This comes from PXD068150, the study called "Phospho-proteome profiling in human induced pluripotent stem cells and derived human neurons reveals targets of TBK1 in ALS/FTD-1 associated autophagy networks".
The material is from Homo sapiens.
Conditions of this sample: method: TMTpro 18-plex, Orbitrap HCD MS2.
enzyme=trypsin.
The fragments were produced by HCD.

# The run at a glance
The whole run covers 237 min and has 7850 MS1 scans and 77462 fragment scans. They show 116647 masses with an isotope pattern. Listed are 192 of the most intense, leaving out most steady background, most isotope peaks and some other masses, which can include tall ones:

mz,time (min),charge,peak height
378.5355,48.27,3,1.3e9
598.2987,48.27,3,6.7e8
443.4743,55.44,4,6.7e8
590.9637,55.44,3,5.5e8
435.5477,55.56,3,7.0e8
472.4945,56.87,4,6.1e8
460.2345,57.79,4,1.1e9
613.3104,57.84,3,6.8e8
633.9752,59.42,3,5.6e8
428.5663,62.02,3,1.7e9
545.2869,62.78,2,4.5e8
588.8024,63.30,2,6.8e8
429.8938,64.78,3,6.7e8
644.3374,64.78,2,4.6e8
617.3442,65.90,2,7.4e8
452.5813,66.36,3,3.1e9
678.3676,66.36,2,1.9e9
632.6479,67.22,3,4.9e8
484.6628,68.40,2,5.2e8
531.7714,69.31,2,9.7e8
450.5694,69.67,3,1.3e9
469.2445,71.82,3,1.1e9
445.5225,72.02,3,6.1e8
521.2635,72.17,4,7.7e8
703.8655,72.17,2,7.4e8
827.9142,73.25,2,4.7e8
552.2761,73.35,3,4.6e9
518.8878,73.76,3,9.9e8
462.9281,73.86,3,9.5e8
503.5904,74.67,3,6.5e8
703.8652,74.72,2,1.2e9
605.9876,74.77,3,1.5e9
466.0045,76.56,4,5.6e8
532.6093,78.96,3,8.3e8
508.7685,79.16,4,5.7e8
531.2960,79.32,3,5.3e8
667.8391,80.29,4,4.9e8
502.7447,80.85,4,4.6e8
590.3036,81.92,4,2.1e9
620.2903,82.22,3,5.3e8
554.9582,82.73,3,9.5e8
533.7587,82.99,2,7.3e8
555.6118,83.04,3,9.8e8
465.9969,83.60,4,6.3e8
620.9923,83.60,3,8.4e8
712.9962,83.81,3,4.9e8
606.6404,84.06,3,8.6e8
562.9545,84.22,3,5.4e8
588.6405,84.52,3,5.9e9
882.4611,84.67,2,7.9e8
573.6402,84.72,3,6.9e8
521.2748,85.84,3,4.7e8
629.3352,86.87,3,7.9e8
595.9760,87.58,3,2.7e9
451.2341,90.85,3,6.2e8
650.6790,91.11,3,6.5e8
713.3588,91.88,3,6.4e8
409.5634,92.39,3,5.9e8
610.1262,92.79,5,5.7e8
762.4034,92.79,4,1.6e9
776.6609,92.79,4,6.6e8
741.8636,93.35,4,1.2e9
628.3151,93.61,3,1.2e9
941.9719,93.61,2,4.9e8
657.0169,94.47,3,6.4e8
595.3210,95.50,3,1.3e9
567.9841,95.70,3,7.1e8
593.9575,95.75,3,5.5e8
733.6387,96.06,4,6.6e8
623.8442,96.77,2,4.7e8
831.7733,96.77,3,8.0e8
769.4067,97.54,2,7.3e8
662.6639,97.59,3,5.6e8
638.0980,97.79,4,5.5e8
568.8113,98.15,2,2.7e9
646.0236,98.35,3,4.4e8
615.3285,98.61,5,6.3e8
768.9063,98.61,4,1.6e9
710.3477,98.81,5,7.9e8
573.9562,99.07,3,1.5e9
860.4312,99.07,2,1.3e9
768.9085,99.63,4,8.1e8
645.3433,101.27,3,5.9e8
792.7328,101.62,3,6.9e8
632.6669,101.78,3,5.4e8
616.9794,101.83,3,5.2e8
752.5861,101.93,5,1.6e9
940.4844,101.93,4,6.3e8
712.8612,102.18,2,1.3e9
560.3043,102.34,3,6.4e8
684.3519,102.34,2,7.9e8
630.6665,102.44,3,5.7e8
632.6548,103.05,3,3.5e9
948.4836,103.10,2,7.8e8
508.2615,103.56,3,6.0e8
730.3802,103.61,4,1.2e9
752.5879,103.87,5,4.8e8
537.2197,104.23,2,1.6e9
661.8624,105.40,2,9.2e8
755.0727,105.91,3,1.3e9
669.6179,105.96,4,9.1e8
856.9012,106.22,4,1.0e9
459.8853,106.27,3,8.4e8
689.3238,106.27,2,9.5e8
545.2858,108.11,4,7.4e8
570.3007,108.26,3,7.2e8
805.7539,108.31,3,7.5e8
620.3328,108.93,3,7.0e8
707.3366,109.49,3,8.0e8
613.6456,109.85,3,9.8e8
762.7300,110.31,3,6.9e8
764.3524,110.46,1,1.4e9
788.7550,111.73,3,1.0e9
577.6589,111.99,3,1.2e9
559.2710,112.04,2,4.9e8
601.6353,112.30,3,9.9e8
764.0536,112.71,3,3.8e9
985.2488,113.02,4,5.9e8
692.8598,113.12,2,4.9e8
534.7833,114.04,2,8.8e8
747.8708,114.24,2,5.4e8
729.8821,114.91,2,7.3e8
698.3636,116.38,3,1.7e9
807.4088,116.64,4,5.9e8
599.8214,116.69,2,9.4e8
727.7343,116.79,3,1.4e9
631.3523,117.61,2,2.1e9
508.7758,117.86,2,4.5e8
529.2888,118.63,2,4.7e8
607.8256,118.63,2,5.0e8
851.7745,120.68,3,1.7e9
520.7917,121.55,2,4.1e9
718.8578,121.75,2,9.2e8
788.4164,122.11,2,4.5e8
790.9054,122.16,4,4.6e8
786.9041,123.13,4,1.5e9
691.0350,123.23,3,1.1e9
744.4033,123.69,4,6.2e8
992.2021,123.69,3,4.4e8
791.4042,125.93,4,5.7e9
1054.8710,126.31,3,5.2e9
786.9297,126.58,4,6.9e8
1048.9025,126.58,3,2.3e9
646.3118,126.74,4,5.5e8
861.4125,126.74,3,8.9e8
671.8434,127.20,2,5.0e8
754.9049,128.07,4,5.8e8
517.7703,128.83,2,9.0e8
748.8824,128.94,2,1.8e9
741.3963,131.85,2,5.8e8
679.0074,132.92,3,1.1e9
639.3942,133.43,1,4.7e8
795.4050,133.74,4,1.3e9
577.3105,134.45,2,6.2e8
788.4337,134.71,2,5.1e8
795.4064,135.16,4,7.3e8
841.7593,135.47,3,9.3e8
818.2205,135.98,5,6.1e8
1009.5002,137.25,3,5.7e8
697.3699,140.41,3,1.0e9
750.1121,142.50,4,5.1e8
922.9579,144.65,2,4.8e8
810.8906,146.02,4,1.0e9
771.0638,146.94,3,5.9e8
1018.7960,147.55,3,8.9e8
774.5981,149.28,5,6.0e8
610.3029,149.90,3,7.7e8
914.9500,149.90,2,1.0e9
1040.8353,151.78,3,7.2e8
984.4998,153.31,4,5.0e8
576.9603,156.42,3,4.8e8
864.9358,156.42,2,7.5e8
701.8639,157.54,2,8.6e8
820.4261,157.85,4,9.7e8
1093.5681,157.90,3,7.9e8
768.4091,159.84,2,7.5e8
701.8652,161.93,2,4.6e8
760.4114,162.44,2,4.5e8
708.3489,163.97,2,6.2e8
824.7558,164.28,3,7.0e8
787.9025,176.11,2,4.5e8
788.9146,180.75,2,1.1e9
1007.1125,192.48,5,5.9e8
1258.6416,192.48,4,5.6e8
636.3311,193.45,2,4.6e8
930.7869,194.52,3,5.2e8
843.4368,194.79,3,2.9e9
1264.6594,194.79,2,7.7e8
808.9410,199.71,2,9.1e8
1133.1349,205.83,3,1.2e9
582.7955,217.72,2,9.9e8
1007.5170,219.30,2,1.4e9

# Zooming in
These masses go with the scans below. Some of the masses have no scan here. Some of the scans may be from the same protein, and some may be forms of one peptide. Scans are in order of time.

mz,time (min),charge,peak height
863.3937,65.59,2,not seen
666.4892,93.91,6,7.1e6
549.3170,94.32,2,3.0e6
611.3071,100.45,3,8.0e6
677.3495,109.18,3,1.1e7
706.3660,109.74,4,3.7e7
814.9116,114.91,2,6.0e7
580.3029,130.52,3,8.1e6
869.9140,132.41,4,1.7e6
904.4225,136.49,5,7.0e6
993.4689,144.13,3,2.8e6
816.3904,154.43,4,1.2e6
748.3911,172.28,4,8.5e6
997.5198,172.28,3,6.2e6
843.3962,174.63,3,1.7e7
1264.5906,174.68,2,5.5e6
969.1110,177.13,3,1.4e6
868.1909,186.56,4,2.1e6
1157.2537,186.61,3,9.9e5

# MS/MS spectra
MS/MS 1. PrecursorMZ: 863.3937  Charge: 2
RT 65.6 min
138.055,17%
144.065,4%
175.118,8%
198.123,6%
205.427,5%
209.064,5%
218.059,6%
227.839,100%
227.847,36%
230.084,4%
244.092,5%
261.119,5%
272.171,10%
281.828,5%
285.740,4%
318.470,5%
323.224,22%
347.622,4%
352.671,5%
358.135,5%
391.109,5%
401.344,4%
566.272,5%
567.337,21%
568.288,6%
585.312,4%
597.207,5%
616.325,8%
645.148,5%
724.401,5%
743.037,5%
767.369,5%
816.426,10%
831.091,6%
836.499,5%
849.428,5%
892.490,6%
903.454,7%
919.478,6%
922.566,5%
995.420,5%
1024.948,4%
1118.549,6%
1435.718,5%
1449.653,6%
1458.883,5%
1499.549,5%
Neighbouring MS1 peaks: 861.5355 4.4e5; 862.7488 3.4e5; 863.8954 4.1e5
Candidates, best first: none found

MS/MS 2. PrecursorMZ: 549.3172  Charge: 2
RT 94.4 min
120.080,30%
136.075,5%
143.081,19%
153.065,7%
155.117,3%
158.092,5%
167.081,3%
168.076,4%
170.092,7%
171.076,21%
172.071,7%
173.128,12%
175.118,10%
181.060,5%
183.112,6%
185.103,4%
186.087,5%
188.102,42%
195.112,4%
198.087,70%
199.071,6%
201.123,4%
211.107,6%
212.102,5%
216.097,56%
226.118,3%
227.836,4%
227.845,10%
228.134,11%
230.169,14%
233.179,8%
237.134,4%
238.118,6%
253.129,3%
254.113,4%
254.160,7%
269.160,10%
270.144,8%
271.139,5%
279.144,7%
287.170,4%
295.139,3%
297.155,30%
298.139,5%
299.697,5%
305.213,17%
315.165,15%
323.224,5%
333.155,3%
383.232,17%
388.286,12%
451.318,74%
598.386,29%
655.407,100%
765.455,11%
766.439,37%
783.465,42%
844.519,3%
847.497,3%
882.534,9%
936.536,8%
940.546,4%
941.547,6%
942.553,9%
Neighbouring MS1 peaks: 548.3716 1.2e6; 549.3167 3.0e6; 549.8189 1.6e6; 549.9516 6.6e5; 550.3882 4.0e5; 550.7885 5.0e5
Candidates, best first:
1. NTVQGFK(tmtpro) [near certain, 99%]
Protein: Heat shock 70 kDa protein 4 (HSPA4, P34932)
Labelled peaks:
120.080,30% [imm. F]
136.075,5% [?]
143.081,19% [?]
153.065,7% [?]
155.117,3% [?]
158.092,5% [int. QG-CO]
167.081,3% [?]
168.076,4% [?]
170.092,7% [?]
171.076,21% [?]
172.071,7% [?]
173.128,12% [int. TV-CO]
175.118,10% [?]
181.060,5% [?]
183.112,6% [int. TV-H2O]
185.103,4% [?]
186.087,5% [int. QG]
188.102,42% [a2]
195.112,4% [?]
198.087,70% [b2-H2O]
199.071,6% [b2-NH3]
201.123,4% [int. TV]
211.107,6% [?]
212.102,5% [?]
216.097,56% [b2]
226.118,3% [?]
227.836,4% [?]
227.845,10% [?]
228.134,11% [int. VQ]
230.169,14% [?]
233.179,8% [?]
237.134,4% [?]
238.118,6% [?]
253.129,3% [?]
254.113,4% [?]
254.160,7% [?]
269.160,10% [?]
270.144,8% [?]
271.139,5% [?]
279.144,7% [?]
287.170,4% [a3]
295.139,3% [?]
297.155,30% [b3-H2O]
298.139,5% [b3-NH3]
299.697,5% [?]
305.213,17% [whole tag]
315.165,15% [b3]
323.224,5% [?]
333.155,3% [int. QGF]
383.232,17% [?]
388.286,12% [?]
451.318,74% [y1]
598.386,29% [y2]
655.407,100% [y3]
765.455,11% [y4-H2O]
766.439,37% [y4-NH3]
783.465,42% [y4]
844.519,3% [?]
847.497,3% [?]
882.534,9% [y5]
936.536,8% [?]
940.546,4% [?]
941.547,6% [?]
942.553,9% [?]

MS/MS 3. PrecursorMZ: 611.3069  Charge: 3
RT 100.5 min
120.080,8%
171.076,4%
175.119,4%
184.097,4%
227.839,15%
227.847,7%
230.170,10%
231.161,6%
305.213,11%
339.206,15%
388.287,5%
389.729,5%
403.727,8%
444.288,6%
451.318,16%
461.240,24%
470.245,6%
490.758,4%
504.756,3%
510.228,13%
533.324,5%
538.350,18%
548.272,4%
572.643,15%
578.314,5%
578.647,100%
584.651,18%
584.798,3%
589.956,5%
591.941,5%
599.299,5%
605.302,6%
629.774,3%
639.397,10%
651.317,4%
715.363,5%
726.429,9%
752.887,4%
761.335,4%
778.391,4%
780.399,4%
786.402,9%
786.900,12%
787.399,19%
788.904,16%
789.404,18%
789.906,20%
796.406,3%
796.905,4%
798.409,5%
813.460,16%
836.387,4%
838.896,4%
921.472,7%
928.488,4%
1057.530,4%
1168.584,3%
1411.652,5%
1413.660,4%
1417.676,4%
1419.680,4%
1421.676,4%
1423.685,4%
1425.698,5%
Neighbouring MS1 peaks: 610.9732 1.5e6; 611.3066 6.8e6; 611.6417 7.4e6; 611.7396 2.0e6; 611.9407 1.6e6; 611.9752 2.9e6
Candidates, best first:
1. (tmtpro)-RFS(ph)EDSSTSK(tmtpro) [near certain, 99%]
Protein: Protein NPAT (NPAT, Q14207)
Labelled peaks:
120.080,8% [imm. F]
171.076,4% [?]
175.119,4% [?]
184.097,4% [?]
227.839,15% [?]
227.847,7% [?]
230.170,10% [?]
231.161,6% [b1++]
305.213,11% [whole tag]
339.206,15% [b3-H3PO4++]
388.287,5% [?]
389.729,5% [?]
403.727,8% [b4-H3PO4++]
444.288,6% [?]
451.318,16% [y1]
461.240,24% [b5-H3PO4++]
470.245,6% [?]
490.758,4% [?]
504.756,3% [b6-H3PO4++]
510.228,13% [b5++]
533.324,5% [?]
538.350,18% [y2]
548.272,4% [b7-H3PO4++]
572.643,15% [?]
578.314,5% [?]
578.647,100% [prec-H3PO4+++]
584.651,18% [?]
584.798,3% [?]
589.956,5% [?]
591.941,5% [?]
599.299,5% [?]
605.302,6% [prec-H2O+++]
629.774,3% [?]
639.397,10% [y3]
651.317,4% [?]
715.363,5% [?]
726.429,9% [y4]
752.887,4% [?]
761.335,4% [?]
778.391,4% [?]
780.399,4% [?]
786.402,9% [?]
786.900,12% [?]
787.399,19% [?]
788.904,16% [?]
789.404,18% [?]
789.906,20% [?]
796.406,3% [?]
796.905,4% [?]
798.409,5% [?]
813.460,16% [y5]
836.387,4% [?]
838.896,4% [?]
921.472,7% [b5-H3PO4]
928.488,4% [y6]
1057.530,4% [y7]
1168.584,3% [?]
1411.652,5% [?]
1413.660,4% [?]
1417.676,4% [?]
1419.680,4% [?]
1421.676,4% [?]
1423.685,4% [?]
1425.698,5% [?]

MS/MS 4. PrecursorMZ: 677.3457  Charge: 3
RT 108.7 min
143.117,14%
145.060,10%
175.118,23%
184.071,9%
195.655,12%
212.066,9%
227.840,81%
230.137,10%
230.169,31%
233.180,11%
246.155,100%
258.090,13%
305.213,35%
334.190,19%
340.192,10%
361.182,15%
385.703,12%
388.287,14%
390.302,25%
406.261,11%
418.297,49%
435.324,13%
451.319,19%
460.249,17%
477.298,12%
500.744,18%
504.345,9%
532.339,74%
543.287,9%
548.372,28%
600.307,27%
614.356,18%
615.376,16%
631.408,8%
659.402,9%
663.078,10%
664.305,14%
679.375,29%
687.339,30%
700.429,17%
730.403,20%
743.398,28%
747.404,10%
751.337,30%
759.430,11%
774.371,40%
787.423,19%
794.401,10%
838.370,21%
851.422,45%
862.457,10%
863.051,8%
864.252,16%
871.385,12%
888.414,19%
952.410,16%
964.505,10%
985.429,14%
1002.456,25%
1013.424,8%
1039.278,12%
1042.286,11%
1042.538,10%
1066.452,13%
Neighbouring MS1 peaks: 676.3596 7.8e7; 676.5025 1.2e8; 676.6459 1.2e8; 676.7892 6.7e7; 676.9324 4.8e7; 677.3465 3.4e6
Candidates, best first:
1. (tmtpro)-TAHEPC(cam)LTST(ph)PK(tmtpro) [toss-up, 60%]
2. (tmtpro)-TAHEPC(cam)LTS(ph)TPK(tmtpro) [long shot, 20%]
3. (tmtpro)-TAHEPC(cam)LT(ph)STPK(tmtpro) [long shot, 10%]
Too few site-determining ions to place the modification firmly.
Protein: XK-related protein 5 (XKR5, Q6UX68)
Labelled peaks for the leading candidate:
143.117,14% [?]
145.060,10% [?]
175.118,23% [?]
184.071,9% [?]
195.655,12% [?]
212.066,9% [?]
227.840,81% [?]
230.137,10% [?]
230.169,31% [?]
233.180,11% [?]
246.155,100% [?]
258.090,13% [?]
305.213,35% [whole tag]
334.190,19% [?]
340.192,10% [?]
361.182,15% [?]
385.703,12% [?]
388.287,14% [?]
390.302,25% [?]
406.261,11% [b1]
418.297,49% [?]
435.324,13% [?]
451.319,19% [y1]
460.249,17% [?]
477.298,12% [b2]
500.744,18% [b6++]
504.345,9% [?]
532.339,74% [?]
543.287,9% [?]
548.372,28% [y2]
600.307,27% [?]
614.356,18% [b3]
615.376,16% [?]
631.408,8% [y3-H3PO4]
659.402,9% [?]
663.078,10% [?]
664.305,14% [?]
679.375,29% [?]
687.339,30% [?]
700.429,17% [?]
730.403,20% [?]
743.398,28% [b4]
747.404,10% [?]
751.337,30% [?]
759.430,11% [?]
774.371,40% [?]
787.423,19% [?]
794.401,10% [?]
838.370,21% [?]
851.422,45% [?]
862.457,10% [?]
863.051,8% [?]
864.252,16% [?]
871.385,12% [?]
888.414,19% [?]
952.410,16% [?]
964.505,10% [?]
985.429,14% [?]
1002.456,25% [?]
1013.424,8% [?]
1039.278,12% [?]
1042.286,11% [?]
1042.538,10% [?]
1066.452,13% [?]

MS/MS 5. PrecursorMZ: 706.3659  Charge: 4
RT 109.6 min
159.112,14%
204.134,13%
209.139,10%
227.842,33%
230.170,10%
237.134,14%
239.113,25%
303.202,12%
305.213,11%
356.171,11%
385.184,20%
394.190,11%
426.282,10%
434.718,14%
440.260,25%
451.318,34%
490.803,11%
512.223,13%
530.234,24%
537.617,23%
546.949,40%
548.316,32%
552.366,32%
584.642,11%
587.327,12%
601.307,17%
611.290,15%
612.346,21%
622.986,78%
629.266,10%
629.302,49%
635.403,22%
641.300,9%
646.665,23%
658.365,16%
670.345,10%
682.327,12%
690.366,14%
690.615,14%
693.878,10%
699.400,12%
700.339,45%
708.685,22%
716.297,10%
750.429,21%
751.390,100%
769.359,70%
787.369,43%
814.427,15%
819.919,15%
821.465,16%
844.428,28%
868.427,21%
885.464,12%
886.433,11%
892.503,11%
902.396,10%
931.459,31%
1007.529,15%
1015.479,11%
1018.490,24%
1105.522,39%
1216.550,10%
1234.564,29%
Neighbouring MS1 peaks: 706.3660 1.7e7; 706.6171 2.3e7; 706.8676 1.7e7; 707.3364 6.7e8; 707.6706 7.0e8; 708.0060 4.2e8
Candidates, best first:
1. (tmtpro)-NK(tmtpro)EDQYDHLDAADM(ox)TK(tmtpro) [near certain, 99%]
Protein: Heat shock 70 kDa protein 4 (HSPA4, P34932)
Labelled peaks:
159.112,14% [?]
204.134,13% [?]
209.139,10% [?]
227.842,33% [?]
230.170,10% [?]
237.134,14% [?]
239.113,25% [?]
303.202,12% [?]
305.213,11% [whole tag]
356.171,11% [?]
385.184,20% [?]
394.190,11% [?]
426.282,10% [b2++]
434.718,14% [y5-NH3++]
440.260,25% [?]
451.318,34% [y1]
490.803,11% [b3++]
512.223,13% [?]
530.234,24% [?]
537.617,23% [?]
546.949,40% [b8+++]
548.316,32% [b4++]
552.366,32% [y2]
584.642,11% [b9+++]
587.327,12% [?]
601.307,17% [?]
611.290,15% [?]
612.346,21% [b5++]
622.986,78% [b10+++]
629.266,10% [?]
629.302,49% [?]
635.403,22% [y3-CH4SO]
641.300,9% [?]
646.665,23% [b11+++]
658.365,16% [?]
670.345,10% [b12+++]
682.327,12% [?]
690.366,14% [prec-CH4SO++++]
690.615,14% [prec-CH4SO++++ 13C]
693.878,10% [b6++]
699.400,12% [y3]
700.339,45% [?]
708.685,22% [b13+++]
716.297,10% [?]
750.429,21% [y4-CH4SO]
751.390,100% [b7++]
769.359,70% [?]
787.369,43% [?]
814.427,15% [y4]
819.919,15% [b8++]
821.465,16% [y5-CH4SO]
844.428,28% [?]
868.427,21% [?]
885.464,12% [y5]
886.433,11% [?]
892.503,11% [y6-CH4SO]
902.396,10% [?]
931.459,31% [?]
1007.529,15% [y7-CH4SO]
1015.479,11% [?]
1018.490,24% [?]
1105.522,39% [?]
1216.550,10% [?]
1234.564,29% [?]

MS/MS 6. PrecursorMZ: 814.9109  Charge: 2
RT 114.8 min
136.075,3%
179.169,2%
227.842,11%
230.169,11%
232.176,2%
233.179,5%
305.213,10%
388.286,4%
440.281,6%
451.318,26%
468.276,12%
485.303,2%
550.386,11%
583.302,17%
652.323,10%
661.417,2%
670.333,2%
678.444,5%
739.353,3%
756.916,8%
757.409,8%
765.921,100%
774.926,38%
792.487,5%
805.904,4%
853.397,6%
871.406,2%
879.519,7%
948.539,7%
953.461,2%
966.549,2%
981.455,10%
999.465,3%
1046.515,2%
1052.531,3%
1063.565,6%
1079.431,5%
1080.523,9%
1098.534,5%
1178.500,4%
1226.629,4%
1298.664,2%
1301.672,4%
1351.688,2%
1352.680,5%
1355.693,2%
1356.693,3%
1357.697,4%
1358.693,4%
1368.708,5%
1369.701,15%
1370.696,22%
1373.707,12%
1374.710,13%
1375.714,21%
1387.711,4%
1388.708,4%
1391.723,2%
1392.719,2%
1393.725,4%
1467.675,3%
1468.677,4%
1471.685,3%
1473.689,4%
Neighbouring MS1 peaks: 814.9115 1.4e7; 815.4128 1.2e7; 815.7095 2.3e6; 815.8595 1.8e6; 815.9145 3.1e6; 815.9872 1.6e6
Candidates, best first:
1. (tmtpro)-YDS(ph)SNQVK(tmtpro) [likely, 70%]
2. (tmtpro)-YDSS(ph)NQVK(tmtpro) [long shot, 25%]
Too few site-determining ions to place the modification firmly.
Protein: Methyl-CpG-binding domain protein 3 (MBD3, O95983)
Labelled peaks for the leading candidate:
136.075,3% [imm. Y]
179.169,2% [?]
227.842,11% [?]
230.169,11% [?]
232.176,2% [?]
233.179,5% [?]
305.213,10% [whole tag]
388.286,4% [?]
440.281,6% [a1]
451.318,26% [y1]
468.276,12% [b1]
485.303,2% [?]
550.386,11% [y2]
583.302,17% [b2]
652.323,10% [b3-H3PO4]
661.417,2% [y3-NH3]
670.333,2% [?]
678.444,5% [y3]
739.353,3% [b4-H3PO4]
756.916,8% [?]
757.409,8% [?]
765.921,100% [prec-H3PO4++]
774.926,38% [?]
792.487,5% [y4]
805.904,4% [prec-H2O++]
853.397,6% [b5-H3PO4]
871.406,2% [?]
879.519,7% [y5]
948.539,7% [y6-H3PO4]
953.461,2% [?]
966.549,2% [?]
981.455,10% [b6-H3PO4]
999.465,3% [?]
1046.515,2% [y6]
1052.531,3% [?]
1063.565,6% [y7-H3PO4]
1079.431,5% [b6]
1080.523,9% [b7-H3PO4]
1098.534,5% [?]
1178.500,4% [b7]
1226.629,4% [?]
1298.664,2% [?]
1301.672,4% [?]
1351.688,2% [?]
1352.680,5% [?]
1355.693,2% [?]
1356.693,3% [?]
1357.697,4% [?]
1358.693,4% [?]
1368.708,5% [?]
1369.701,15% [?]
1370.696,22% [?]
1373.707,12% [?]
1374.710,13% [?]
1375.714,21% [?]
1387.711,4% [?]
1388.708,4% [?]
1391.723,2% [?]
1392.719,2% [?]
1393.725,4% [?]
1467.675,3% [?]
1468.677,4% [?]
1471.685,3% [?]
1473.689,4% [?]

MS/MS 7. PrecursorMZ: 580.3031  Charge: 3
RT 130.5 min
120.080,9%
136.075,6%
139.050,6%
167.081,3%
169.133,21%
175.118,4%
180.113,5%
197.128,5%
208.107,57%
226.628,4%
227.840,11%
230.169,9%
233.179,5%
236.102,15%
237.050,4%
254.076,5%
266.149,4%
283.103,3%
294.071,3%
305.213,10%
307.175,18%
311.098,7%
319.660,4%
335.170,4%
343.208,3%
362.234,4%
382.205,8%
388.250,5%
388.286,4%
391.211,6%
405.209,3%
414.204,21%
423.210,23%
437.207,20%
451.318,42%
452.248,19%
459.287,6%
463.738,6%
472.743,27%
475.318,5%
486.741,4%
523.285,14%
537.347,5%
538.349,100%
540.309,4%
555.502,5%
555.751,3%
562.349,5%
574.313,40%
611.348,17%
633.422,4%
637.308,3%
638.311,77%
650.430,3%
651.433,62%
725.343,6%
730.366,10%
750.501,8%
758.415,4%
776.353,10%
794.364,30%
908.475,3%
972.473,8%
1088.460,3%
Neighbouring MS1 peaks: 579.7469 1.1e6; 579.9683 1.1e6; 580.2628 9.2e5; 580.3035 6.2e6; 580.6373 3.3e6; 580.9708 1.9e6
Candidates, best first:
1. (tmtpro)-M(ox)ADSELQLVEQR [long shot, 30%]
Protein: Adenine phosphoribosyltransferase (APRT, P07741), if the peptide is right
Labelled peaks:
120.080,9% [?]
136.075,6% [?]
139.050,6% [?]
167.081,3% [?]
169.133,21% [?]
175.118,4% [y1]
180.113,5% [?]
197.128,5% [?]
208.107,57% [?]
226.628,4% [?]
227.840,11% [?]
230.169,9% [?]
233.179,5% [?]
236.102,15% [?]
237.050,4% [?]
254.076,5% [?]
266.149,4% [y4++]
283.103,3% [?]
294.071,3% [?]
305.213,10% [whole tag]
307.175,18% [?]
311.098,7% [?]
319.660,4% [?]
335.170,4% [?]
343.208,3% [?]
362.234,4% [?]
382.205,8% [?]
388.250,5% [?]
388.286,4% [?]
391.211,6% [?]
405.209,3% [?]
414.204,21% [y3-H2O]
423.210,23% [?]
437.207,20% [?]
451.318,42% [?]
452.248,19% [b1]
459.287,6% [b2-CH4SO]
463.738,6% [?]
472.743,27% [?]
475.318,5% [?]
486.741,4% [?]
523.285,14% [b2]
537.347,5% [?]
538.349,100% [?]
540.309,4% [?]
555.502,5% [?]
555.751,3% [?]
562.349,5% [?]
574.313,40% [b3-CH4SO]
611.348,17% [?]
633.422,4% [?]
637.308,3% [?]
638.311,77% [b3]
650.430,3% [?]
651.433,62% [?]
725.343,6% [b4]
730.366,10% [?]
750.501,8% [?]
758.415,4% [?]
776.353,10% [?]
794.364,30% [?]
908.475,3% [?]
972.473,8% [?]
1088.460,3% [?]

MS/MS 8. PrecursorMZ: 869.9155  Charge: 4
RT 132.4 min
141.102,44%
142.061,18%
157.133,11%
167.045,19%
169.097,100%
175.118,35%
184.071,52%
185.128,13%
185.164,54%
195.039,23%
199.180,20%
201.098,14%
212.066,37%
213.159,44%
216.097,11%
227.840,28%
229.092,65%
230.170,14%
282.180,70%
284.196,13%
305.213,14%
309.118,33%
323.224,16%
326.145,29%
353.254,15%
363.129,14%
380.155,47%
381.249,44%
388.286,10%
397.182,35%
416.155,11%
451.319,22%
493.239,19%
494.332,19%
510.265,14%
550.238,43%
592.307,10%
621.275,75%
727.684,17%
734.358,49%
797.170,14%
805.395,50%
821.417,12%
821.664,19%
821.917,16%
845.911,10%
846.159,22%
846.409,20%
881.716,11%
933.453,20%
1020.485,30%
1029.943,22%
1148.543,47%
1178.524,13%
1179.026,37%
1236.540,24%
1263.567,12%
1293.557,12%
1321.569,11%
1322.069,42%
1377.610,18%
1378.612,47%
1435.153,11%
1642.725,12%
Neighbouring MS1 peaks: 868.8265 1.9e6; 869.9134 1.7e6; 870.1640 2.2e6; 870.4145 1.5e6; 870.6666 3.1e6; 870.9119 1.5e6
Candidates, best first: no peptide assigned

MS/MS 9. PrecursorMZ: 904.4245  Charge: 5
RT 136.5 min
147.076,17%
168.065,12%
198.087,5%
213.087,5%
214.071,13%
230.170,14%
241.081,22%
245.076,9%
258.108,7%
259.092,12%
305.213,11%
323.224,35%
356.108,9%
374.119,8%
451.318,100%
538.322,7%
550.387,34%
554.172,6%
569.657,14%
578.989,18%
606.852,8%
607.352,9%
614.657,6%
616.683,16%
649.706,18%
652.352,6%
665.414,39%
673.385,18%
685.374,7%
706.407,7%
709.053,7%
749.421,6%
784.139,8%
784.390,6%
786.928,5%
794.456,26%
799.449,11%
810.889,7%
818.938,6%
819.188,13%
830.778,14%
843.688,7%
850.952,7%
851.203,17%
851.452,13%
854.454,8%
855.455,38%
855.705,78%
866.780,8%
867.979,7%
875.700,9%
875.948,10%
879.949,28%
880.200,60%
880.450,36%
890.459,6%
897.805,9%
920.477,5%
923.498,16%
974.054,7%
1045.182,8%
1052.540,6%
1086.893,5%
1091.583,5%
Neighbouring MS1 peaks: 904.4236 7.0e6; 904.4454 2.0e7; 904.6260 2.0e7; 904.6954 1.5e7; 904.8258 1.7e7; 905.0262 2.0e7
Candidates, best first: no reliable match

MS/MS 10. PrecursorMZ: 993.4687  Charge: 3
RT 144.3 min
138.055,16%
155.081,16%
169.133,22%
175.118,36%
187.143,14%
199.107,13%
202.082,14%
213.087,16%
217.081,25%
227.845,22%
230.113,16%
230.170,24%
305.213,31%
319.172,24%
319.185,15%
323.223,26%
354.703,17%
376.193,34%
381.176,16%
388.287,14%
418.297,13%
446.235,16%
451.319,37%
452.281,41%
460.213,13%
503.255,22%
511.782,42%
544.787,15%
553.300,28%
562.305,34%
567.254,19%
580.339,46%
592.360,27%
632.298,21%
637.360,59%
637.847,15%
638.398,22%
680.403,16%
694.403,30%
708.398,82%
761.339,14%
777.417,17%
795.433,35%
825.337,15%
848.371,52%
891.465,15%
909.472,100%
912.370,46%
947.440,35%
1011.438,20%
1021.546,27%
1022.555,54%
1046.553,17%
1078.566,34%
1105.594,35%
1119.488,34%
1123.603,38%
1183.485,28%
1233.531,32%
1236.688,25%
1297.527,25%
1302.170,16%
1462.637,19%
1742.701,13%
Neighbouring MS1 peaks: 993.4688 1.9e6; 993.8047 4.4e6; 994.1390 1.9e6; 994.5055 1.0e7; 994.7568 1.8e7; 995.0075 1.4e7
Candidates, best first:
1. (tmtpro)-FQGASNLTLSETQNGDVSEETM(ox)GSR [near certain, 99%]
Protein: ATP-dependent RNA helicase DDX18 (DDX18, Q9NVP1)
Labelled peaks:
138.055,16% [?]
155.081,16% [?]
169.133,22% [?]
175.118,36% [y1]
187.143,14% [?]
199.107,13% [?]
202.082,14% [int. SN]
213.087,16% [?]
217.081,25% [int. SE]
227.845,22% [?]
230.113,16% [int. TQ]
230.170,24% [?]
305.213,31% [whole tag]
319.172,24% [y3]
319.185,15% [?]
323.223,26% [?]
354.703,17% [?]
376.193,34% [?]
381.176,16% [?]
388.287,14% [?]
418.297,13% [?]
446.235,16% [?]
451.319,37% [?]
452.281,41% [b1]
460.213,13% [?]
503.255,22% [y5-CH4SO]
511.782,42% [?]
544.787,15% [?]
553.300,28% [?]
562.305,34% [?]
567.254,19% [y5]
580.339,46% [b2]
592.360,27% [?]
632.298,21% [y6-CH4SO]
637.360,59% [b3]
637.847,15% [?]
638.398,22% [?]
680.403,16% [a4]
694.403,30% [?]
708.398,82% [b4]
761.339,14% [y7-CH4SO]
777.417,17% [b5-H2O]
795.433,35% [b5]
825.337,15% [y7]
848.371,52% [y8-CH4SO]
891.465,15% [b6-H2O]
909.472,100% [b6]
912.370,46% [y8]
947.440,35% [y9-CH4SO]
1011.438,20% [y9]
1021.546,27% [?]
1022.555,54% [b7]
1046.553,17% [?]
1078.566,34% [?]
1105.594,35% [b8-H2O]
1119.488,34% [y11-CH4SO]
1123.603,38% [b8]
1183.485,28% [y11]
1233.531,32% [y12-CH4SO]
1236.688,25% [b9]
1297.527,25% [y12]
1302.170,16% [?]
1462.637,19% [y14-CH4SO]
1742.701,13% [y16]

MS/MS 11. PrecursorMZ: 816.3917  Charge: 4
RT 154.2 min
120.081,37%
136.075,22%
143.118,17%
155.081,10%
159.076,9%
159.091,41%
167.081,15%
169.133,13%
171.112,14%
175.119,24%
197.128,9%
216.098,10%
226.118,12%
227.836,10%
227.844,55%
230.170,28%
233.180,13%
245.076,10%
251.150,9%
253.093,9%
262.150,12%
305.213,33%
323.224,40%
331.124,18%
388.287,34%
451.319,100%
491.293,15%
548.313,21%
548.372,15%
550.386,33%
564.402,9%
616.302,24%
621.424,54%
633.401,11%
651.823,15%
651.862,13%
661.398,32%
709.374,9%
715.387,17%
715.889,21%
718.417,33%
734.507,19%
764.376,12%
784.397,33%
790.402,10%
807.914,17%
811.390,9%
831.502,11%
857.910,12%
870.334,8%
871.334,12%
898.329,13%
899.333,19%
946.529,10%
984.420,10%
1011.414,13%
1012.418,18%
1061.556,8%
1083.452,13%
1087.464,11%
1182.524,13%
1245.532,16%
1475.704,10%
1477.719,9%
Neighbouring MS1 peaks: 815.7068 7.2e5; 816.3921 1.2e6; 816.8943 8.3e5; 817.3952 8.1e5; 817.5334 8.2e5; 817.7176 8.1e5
Candidates, best first:
1. (tmtpro)-WGLGLDDEGSSQGEPQSK(tmtpro)S(ph)PQESR [likely, 80%]
2. (tmtpro)-WGLGLDDEGSSQGEPQS(ph)K(tmtpro)SPQESR [long shot, 15%]
Too few site-determining ions to place the modification firmly.
Protein: CREB-binding protein (CREBBP, Q92793)
Labelled peaks for the leading candidate:
120.081,37% [?]
136.075,22% [?]
143.118,17% [?]
155.081,10% [?]
159.076,9% [?]
159.091,41% [imm. W]
167.081,15% [?]
169.133,13% [?]
171.112,14% [?]
175.119,24% [y1]
197.128,9% [?]
216.098,10% [?]
226.118,12% [?]
227.836,10% [?]
227.844,55% [?]
230.170,28% [?]
233.180,13% [?]
245.076,10% [?]
251.150,9% [?]
253.093,9% [?]
262.150,12% [y2]
305.213,33% [whole tag]
323.224,40% [?]
331.124,18% [?]
388.287,34% [?]
451.319,100% [?]
491.293,15% [b1]
548.313,21% [b2]
548.372,15% [?]
550.386,33% [?]
564.402,9% [?]
616.302,24% [y5]
621.424,54% [?]
633.401,11% [a3]
651.823,15% [y8++]
651.862,13% [?]
661.398,32% [b3]
709.374,9% [?]
715.387,17% [y10-H3PO4++]
715.889,21% [y10-H3PO4++ 13C]
718.417,33% [b4]
734.507,19% [?]
764.376,12% [y10++]
784.397,33% [?]
790.402,10% [?]
807.914,17% [?]
811.390,9% [?]
831.502,11% [b5]
857.910,12% [?]
870.334,8% [?]
871.334,12% [?]
898.329,13% [?]
899.333,19% [?]
946.529,10% [b6]
984.420,10% [?]
1011.414,13% [?]
1012.418,18% [?]
1061.556,8% [b7]
1083.452,13% [?]
1087.464,11% [?]
1182.524,13% [?]
1245.532,16% [?]
1475.704,10% [?]
1477.719,9% [?]

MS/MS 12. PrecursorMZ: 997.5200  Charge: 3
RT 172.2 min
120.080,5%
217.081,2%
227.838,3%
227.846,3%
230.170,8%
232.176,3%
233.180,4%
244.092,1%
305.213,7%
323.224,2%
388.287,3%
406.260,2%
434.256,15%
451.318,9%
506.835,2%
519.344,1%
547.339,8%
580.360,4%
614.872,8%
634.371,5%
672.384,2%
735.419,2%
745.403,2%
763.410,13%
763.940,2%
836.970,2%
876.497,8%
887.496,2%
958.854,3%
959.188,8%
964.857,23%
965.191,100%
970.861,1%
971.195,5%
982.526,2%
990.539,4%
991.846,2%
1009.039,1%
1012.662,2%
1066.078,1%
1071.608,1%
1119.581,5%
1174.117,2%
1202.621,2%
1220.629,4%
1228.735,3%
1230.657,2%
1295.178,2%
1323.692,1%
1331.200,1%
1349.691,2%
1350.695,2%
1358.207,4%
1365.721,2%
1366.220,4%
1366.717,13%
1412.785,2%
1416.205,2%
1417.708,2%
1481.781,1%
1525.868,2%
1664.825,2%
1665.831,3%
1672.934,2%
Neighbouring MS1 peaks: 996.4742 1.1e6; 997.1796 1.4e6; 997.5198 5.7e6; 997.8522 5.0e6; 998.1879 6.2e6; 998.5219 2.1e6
Candidates, best first:
1. (tmtpro)-EISELNETFLS(ph)DSEK(tmtpro)EK(tmtpro) [near certain, 99%]
Protein: GRIP and coiled-coil domain-containing protein 2 (GCC2, Q8IWJ2)
Labelled peaks:
120.080,5% [imm. F]
217.081,2% [int. SE]
227.838,3% [?]
227.846,3% [?]
230.170,8% [?]
232.176,3% [?]
233.180,4% [?]
244.092,1% [int. NE]
305.213,7% [whole tag]
323.224,2% [?]
388.287,3% [?]
406.260,2% [a1]
434.256,15% [b1]
451.318,9% [y1]
506.835,2% [y3++]
519.344,1% [a2]
547.339,8% [b2]
580.360,4% [y2]
614.872,8% [y5++]
634.371,5% [b3]
672.384,2% [y6++]
735.419,2% [a4]
745.403,2% [b4-H2O]
763.410,13% [b4]
763.940,2% [?]
836.970,2% [y9-H3PO4++]
876.497,8% [b5]
887.496,2% [y10-H3PO4++]
958.854,3% [?]
959.188,8% [?]
964.857,23% [prec-H3PO4+++]
965.191,100% [?]
970.861,1% [?]
971.195,5% [?]
982.526,2% [?]
990.539,4% [b6]
991.846,2% [prec-NH3+++]
1009.039,1% [y12-H3PO4++]
1012.662,2% [y3]
1066.078,1% [?]
1071.608,1% [?]
1119.581,5% [b7]
1174.117,2% [?]
1202.621,2% [b8-H2O]
1220.629,4% [b8]
1228.735,3% [y5]
1230.657,2% [?]
1295.178,2% [?]
1323.692,1% [?]
1331.200,1% [?]
1349.691,2% [b9-H2O]
1350.695,2% [b9-H2O 13C]
1358.207,4% [?]
1365.721,2% [?]
1366.220,4% [?]
1366.717,13% [?]
1412.785,2% [y7-H3PO4]
1416.205,2% [?]
1417.708,2% [?]
1481.781,1% [?]
1525.868,2% [y8-H3PO4]
1664.825,2% [b12-H3PO4]
1665.831,3% [b12-H3PO4 13C]
1672.934,2% [y9-H3PO4]

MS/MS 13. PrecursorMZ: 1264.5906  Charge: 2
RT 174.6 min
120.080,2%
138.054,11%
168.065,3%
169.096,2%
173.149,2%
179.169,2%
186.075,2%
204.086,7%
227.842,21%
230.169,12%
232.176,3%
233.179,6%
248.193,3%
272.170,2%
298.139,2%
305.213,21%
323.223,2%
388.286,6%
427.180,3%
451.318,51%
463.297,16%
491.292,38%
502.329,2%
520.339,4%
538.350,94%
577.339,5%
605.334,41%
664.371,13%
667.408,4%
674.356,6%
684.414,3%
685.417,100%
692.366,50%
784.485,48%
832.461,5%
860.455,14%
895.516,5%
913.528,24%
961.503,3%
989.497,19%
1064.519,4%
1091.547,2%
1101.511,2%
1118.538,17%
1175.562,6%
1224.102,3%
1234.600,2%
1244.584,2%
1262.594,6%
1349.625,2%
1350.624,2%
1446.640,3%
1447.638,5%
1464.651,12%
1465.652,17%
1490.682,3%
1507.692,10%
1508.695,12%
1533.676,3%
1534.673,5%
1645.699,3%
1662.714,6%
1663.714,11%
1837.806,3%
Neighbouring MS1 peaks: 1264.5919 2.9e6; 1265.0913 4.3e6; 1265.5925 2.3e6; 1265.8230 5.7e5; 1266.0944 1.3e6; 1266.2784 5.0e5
Candidates, best first:
1. (tmtpro)-WNSPAEEGSSDC(triox)EVFSK(tmtpro) [very likely, 90%]
Protein: Heat shock 70 kDa protein 4 (HSPA4, P34932)
Labelled peaks:
120.080,2% [imm. F]
138.054,11% [?]
168.065,3% [?]
169.096,2% [int. PA]
173.149,2% [?]
179.169,2% [?]
186.075,2% [?]
204.086,7% [?]
227.842,21% [?]
230.169,12% [?]
232.176,3% [?]
233.179,6% [?]
248.193,3% [?]
272.170,2% [?]
298.139,2% [int. PAE]
305.213,21% [whole tag]
323.223,2% [?]
388.286,6% [?]
427.180,3% [int. PAEE]
451.318,51% [y1]
463.297,16% [a1]
491.292,38% [b1]
502.329,2% [?]
520.339,4% [y2-H2O]
538.350,94% [y2]
577.339,5% [a2]
605.334,41% [b2]
664.371,13% [a3]
667.408,4% [y3-H2O]
674.356,6% [b3-H2O]
684.414,3% [?]
685.417,100% [y3]
692.366,50% [b3]
784.485,48% [y4]
832.461,5% [a5]
860.455,14% [b5]
895.516,5% [y5-H2O]
913.528,24% [y5]
961.503,3% [a6]
989.497,19% [b6]
1064.519,4% [y6]
1091.547,2% [?]
1101.511,2% [b7-NH3]
1118.538,17% [b7]
1175.562,6% [b8]
1224.102,3% [?]
1234.600,2% [a9]
1244.584,2% [b9-H2O]
1262.594,6% [b9]
1349.625,2% [b10]
1350.624,2% [b10 13C]
1446.640,3% [b11-H2O]
1447.638,5% [?]
1464.651,12% [b11]
1465.652,17% [b11 13C]
1490.682,3% [?]
1507.692,10% [?]
1508.695,12% [?]
1533.676,3% [?]
1534.673,5% [?]
1645.699,3% [?]
1662.714,6% [?]
1663.714,11% [?]
1837.806,3% [?]

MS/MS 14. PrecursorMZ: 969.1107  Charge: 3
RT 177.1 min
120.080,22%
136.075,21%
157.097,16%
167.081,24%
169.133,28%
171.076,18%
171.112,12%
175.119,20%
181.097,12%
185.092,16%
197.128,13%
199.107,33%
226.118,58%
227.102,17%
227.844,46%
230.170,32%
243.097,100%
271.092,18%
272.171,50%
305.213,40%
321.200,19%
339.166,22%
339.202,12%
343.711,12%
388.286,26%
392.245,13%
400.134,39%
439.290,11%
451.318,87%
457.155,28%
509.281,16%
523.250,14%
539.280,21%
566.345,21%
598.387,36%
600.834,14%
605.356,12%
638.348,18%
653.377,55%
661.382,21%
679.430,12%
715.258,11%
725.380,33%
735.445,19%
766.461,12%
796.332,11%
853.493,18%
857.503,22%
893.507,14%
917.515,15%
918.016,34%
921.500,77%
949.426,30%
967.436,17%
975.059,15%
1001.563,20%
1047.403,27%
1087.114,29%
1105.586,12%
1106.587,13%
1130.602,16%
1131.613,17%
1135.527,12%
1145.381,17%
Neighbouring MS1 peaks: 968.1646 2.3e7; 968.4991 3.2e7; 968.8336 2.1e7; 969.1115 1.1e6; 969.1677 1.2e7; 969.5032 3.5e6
Candidates, best first:
1. (tmtpro)-SM(ox)VSPVPSPTGTISVPNS(ph)C(cam)PAS(ph)PR [likely, 75%]
2. (tmtpro)-SM(ox)VSPVPSPTGTIS(ph)VPNSC(cam)PAS(ph)PR [long shot, 10%]
Too few site-determining ions to place the modification firmly.
Protein: Forkhead box protein K1 (FOXK1, P85037)
Labelled peaks for the leading candidate:
120.080,22% [?]
136.075,21% [?]
157.097,16% [?]
167.081,24% [?]
169.133,28% [?]
171.076,18% [?]
171.112,12% [?]
175.119,20% [y1]
181.097,12% [?]
185.092,16% [?]
197.128,13% [?]
199.107,33% [?]
226.118,58% [?]
227.102,17% [?]
227.844,46% [?]
230.170,32% [?]
243.097,100% [?]
271.092,18% [?]
272.171,50% [y2]
305.213,40% [whole tag]
321.200,19% [?]
339.166,22% [?]
339.202,12% [?]
343.711,12% [?]
388.286,26% [?]
392.245,13% [b1]
400.134,39% [?]
439.290,11% [?]
451.318,87% [?]
457.155,28% [?]
509.281,16% [y5-H3PO4]
523.250,14% [?]
539.280,21% [b2]
566.345,21% [?]
598.387,36% [?]
600.834,14% [?]
605.356,12% [?]
638.348,18% [b3]
653.377,55% [?]
661.382,21% [b4-CH4SO]
679.430,12% [?]
715.258,11% [?]
725.380,33% [b4]
735.445,19% [?]
766.461,12% [?]
796.332,11% [?]
853.493,18% [?]
857.503,22% [b6-CH4SO]
893.507,14% [a6]
917.515,15% [?]
918.016,34% [?]
921.500,77% [b6]
949.426,30% [?]
967.436,17% [?]
975.059,15% [?]
1001.563,20% [?]
1047.403,27% [y9-H3PO4]
1087.114,29% [?]
1105.586,12% [b8]
1106.587,13% [b8 13C]
1130.602,16% [?]
1131.613,17% [?]
1135.527,12% [?]
1145.381,17% [y9]

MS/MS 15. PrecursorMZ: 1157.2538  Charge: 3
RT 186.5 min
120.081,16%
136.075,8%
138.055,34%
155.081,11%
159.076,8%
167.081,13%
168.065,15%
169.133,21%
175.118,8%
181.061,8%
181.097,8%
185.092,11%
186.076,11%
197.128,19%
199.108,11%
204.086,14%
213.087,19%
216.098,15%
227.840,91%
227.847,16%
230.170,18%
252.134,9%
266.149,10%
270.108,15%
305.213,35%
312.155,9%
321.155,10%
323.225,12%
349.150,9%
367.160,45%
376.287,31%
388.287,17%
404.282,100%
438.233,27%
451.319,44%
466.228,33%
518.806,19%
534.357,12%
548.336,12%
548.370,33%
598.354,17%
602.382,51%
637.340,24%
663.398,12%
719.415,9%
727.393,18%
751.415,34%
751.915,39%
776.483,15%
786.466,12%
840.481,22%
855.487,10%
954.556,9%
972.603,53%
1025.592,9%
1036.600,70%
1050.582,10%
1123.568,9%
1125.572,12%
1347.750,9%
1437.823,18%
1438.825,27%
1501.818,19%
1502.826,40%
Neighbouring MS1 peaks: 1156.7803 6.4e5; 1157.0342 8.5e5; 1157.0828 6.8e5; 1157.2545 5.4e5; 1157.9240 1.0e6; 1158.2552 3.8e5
Candidates, best first:
1. (tmtpro)-VPTPSS(ph)VASAETNSQQPGPDVPVLEM(ox)K(tmtpro) [very likely, 95%]
Protein: CREB-binding protein (CREBBP, Q92793)
Labelled peaks:
120.081,16% [?]
136.075,8% [?]
138.055,34% [?]
155.081,11% [?]
159.076,8% [?]
167.081,13% [?]
168.065,15% [?]
169.133,21% [?]
175.118,8% [?]
181.061,8% [?]
181.097,8% [?]
185.092,11% [?]
186.076,11% [?]
197.128,19% [?]
199.108,11% [?]
204.086,14% [?]
213.087,19% [?]
216.098,15% [?]
227.840,91% [?]
227.847,16% [?]
230.170,18% [?]
252.134,9% [int. PGP]
266.149,10% [?]
270.108,15% [int. GPD]
305.213,35% [whole tag]
312.155,9% [int. PDV]
321.155,10% [?]
323.225,12% [?]
349.150,9% [?]
367.160,45% [int. PGPD]
376.287,31% [a1]
388.287,17% [?]
404.282,100% [b1]
438.233,27% [?]
451.319,44% [y1]
466.228,33% [int. PGPDV]
518.806,19% [y6++]
534.357,12% [y2-CH4SO]
548.336,12% [?]
548.370,33% [?]
598.354,17% [y2]
602.382,51% [b3]
637.340,24% [?]
663.398,12% [y3-CH4SO]
719.415,9% [y11-CH4SO++]
727.393,18% [y3]
751.415,34% [y11++]
751.915,39% [y11++ 13C]
776.483,15% [y4-CH4SO]
786.466,12% [b5]
840.481,22% [y4]
855.487,10% [b6-H3PO4]
954.556,9% [b7-H3PO4]
972.603,53% [y6-CH4SO]
1025.592,9% [b8-H3PO4]
1036.600,70% [y6]
1050.582,10% [?]
1123.568,9% [b8]
1125.572,12% [?]
1347.750,9% [y9]
1437.823,18% [y11-CH4SO]
1438.825,27% [y11-CH4SO 13C]
1501.818,19% [y11]
1502.826,40% [?]

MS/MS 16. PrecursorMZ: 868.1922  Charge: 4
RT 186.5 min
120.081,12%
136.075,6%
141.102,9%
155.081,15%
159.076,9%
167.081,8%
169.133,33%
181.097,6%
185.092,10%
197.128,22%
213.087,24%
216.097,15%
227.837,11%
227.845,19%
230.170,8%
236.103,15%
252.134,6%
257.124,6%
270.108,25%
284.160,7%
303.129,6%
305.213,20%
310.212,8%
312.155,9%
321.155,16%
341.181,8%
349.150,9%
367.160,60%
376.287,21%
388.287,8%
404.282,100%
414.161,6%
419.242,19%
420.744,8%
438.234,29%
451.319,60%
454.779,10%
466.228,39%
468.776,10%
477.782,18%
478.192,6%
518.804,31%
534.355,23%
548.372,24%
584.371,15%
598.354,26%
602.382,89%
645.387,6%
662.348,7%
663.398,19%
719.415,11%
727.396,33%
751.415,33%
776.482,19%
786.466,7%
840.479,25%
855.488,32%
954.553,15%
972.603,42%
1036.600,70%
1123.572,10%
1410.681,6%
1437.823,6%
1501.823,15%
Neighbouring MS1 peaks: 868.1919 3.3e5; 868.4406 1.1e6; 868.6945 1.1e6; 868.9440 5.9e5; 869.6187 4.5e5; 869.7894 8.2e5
Same neutral mass as scan 15, at another charge and at about the same time. The peaks in common include scan 15's y1, y2, y3, y4, y6, y6++, y11 and y11++.
Candidates, best first:
1. (tmtpro)-VPTPSS(ph)VASAETNSQQPGPDVPVLEM(ox)K(tmtpro) [very likely, 90%]
2. (tmtpro)-VPTPS(ph)SVASAETNSQQPGPDVPVLEM(ox)K(tmtpro) [long shot, 5%]
Too few site-determining ions to place the modification firmly.
Protein: CREB-binding protein (CREBBP, Q92793)
Labelled peaks for the leading candidate:
120.081,12% [?]
136.075,6% [?]
141.102,9% [?]
155.081,15% [int. PG]
159.076,9% [int. AS]
167.081,8% [int. PS-H2O]
169.133,33% [int. VP-CO]
181.097,6% [?]
185.092,10% [int. PS]
197.128,22% [int. VP]
213.087,24% [int. PD]
216.097,15% [int. TN]
227.837,11% [?]
227.845,19% [?]
230.170,8% [?]
236.103,15% [?]
252.134,6% [int. PGP]
257.124,6% [int. QQ]
270.108,25% [int. GPD]
284.160,7% [?]
303.129,6% [int. TNS]
305.213,20% [whole tag]
310.212,8% [int. PVL]
312.155,9% [int. PDV]
321.155,16% [?]
341.181,8% [?]
349.150,9% [?]
367.160,60% [int. PGPD]
376.287,21% [a1]
388.287,8% [?]
404.282,100% [b1]
414.161,6% [?]
419.242,19% [?]
420.744,8% [y4++]
438.234,29% [?]
451.319,60% [y1]
454.779,10% [?]
466.228,39% [int. PGPDV]
468.776,10% [?]
477.782,18% [?]
478.192,6% [?]
518.804,31% [y6++]
534.355,23% [y2-CH4SO]
548.372,24% [?]
584.371,15% [b3-H2O]
598.354,26% [y2]
602.382,89% [b3]
645.387,6% [?]
662.348,7% [?]
663.398,19% [y3-CH4SO]
719.415,11% [y11-CH4SO++]
727.396,33% [y3]
751.415,33% [y11++]
776.482,19% [y4-CH4SO]
786.466,7% [b5]
840.479,25% [y4]
855.488,32% [b6-H3PO4]
954.553,15% [b7-H3PO4]
972.603,42% [y6-CH4SO]
1036.600,70% [y6]
1123.572,10% [b8]
1410.681,6% [b11]
1437.823,6% [y11-CH4SO]
1501.823,15% [y11]

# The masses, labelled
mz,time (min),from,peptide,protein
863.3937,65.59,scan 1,unknown,-
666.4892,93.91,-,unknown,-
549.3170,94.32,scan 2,NTVQGFK(tmtpro),HSPA4
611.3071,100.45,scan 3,(tmtpro)-RFS(ph)EDSSTSK(tmtpro),NPAT
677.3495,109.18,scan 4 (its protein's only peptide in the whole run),(tmtpro)-TAHEPC(cam)LTST(ph)PK(tmtpro) (site uncertain),XKR5 (rests on one peptide)
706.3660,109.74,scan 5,(tmtpro)-NK(tmtpro)EDQYDHLDAADM(ox)TK(tmtpro),HSPA4
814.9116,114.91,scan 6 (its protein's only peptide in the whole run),(tmtpro)-YDS(ph)SNQVK(tmtpro) (site uncertain),MBD3 (rests on one peptide)
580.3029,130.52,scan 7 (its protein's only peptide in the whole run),(tmtpro)-M(ox)ADSELQLVEQR (only a guess),"APRT, if the peptide is right (rests on one peptide)"
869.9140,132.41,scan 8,unknown,-
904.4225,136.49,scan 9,unknown,-
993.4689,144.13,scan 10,(tmtpro)-FQGASNLTLSETQNGDVSEETM(ox)GSR,DDX18
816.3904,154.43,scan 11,(tmtpro)-WGLGLDDEGSSQGEPQSK(tmtpro)S(ph)PQESR (site uncertain),CREBBP
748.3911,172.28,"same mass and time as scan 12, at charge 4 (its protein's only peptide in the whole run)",(tmtpro)-EISELNETFLS(ph)DSEK(tmtpro)EK(tmtpro),GCC2 (rests on one peptide)
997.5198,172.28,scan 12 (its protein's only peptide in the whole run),(tmtpro)-EISELNETFLS(ph)DSEK(tmtpro)EK(tmtpro),GCC2 (rests on one peptide)
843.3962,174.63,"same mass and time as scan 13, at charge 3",(tmtpro)-WNSPAEEGSSDC(triox)EVFSK(tmtpro),HSPA4
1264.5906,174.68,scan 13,(tmtpro)-WNSPAEEGSSDC(triox)EVFSK(tmtpro),HSPA4
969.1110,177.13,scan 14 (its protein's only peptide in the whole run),(tmtpro)-SM(ox)VSPVPSPTGTISVPNS(ph)C(cam)PAS(ph)PR (site uncertain),FOXK1 (rests on one peptide)
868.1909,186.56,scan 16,(tmtpro)-VPTPSS(ph)VASAETNSQQPGPDVPVLEM(ox)K(tmtpro) (site uncertain),CREBBP
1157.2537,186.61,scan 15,(tmtpro)-VPTPSS(ph)VASAETNSQQPGPDVPVLEM(ox)K(tmtpro),CREBBP

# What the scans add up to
- Scans 2, 5 and 13: 3 peptides of Heat shock 70 kDa protein 4 (HSPA4, P34932). These scans cover residues 62-68, 406-422 and 718-733 of its 840 residues.
- Scans 11, 15 and 16: 2 peptides of CREB-binding protein (CREBBP, Q92793). These scans cover residues 972-998 and 1745-1768 of its 2442 residues.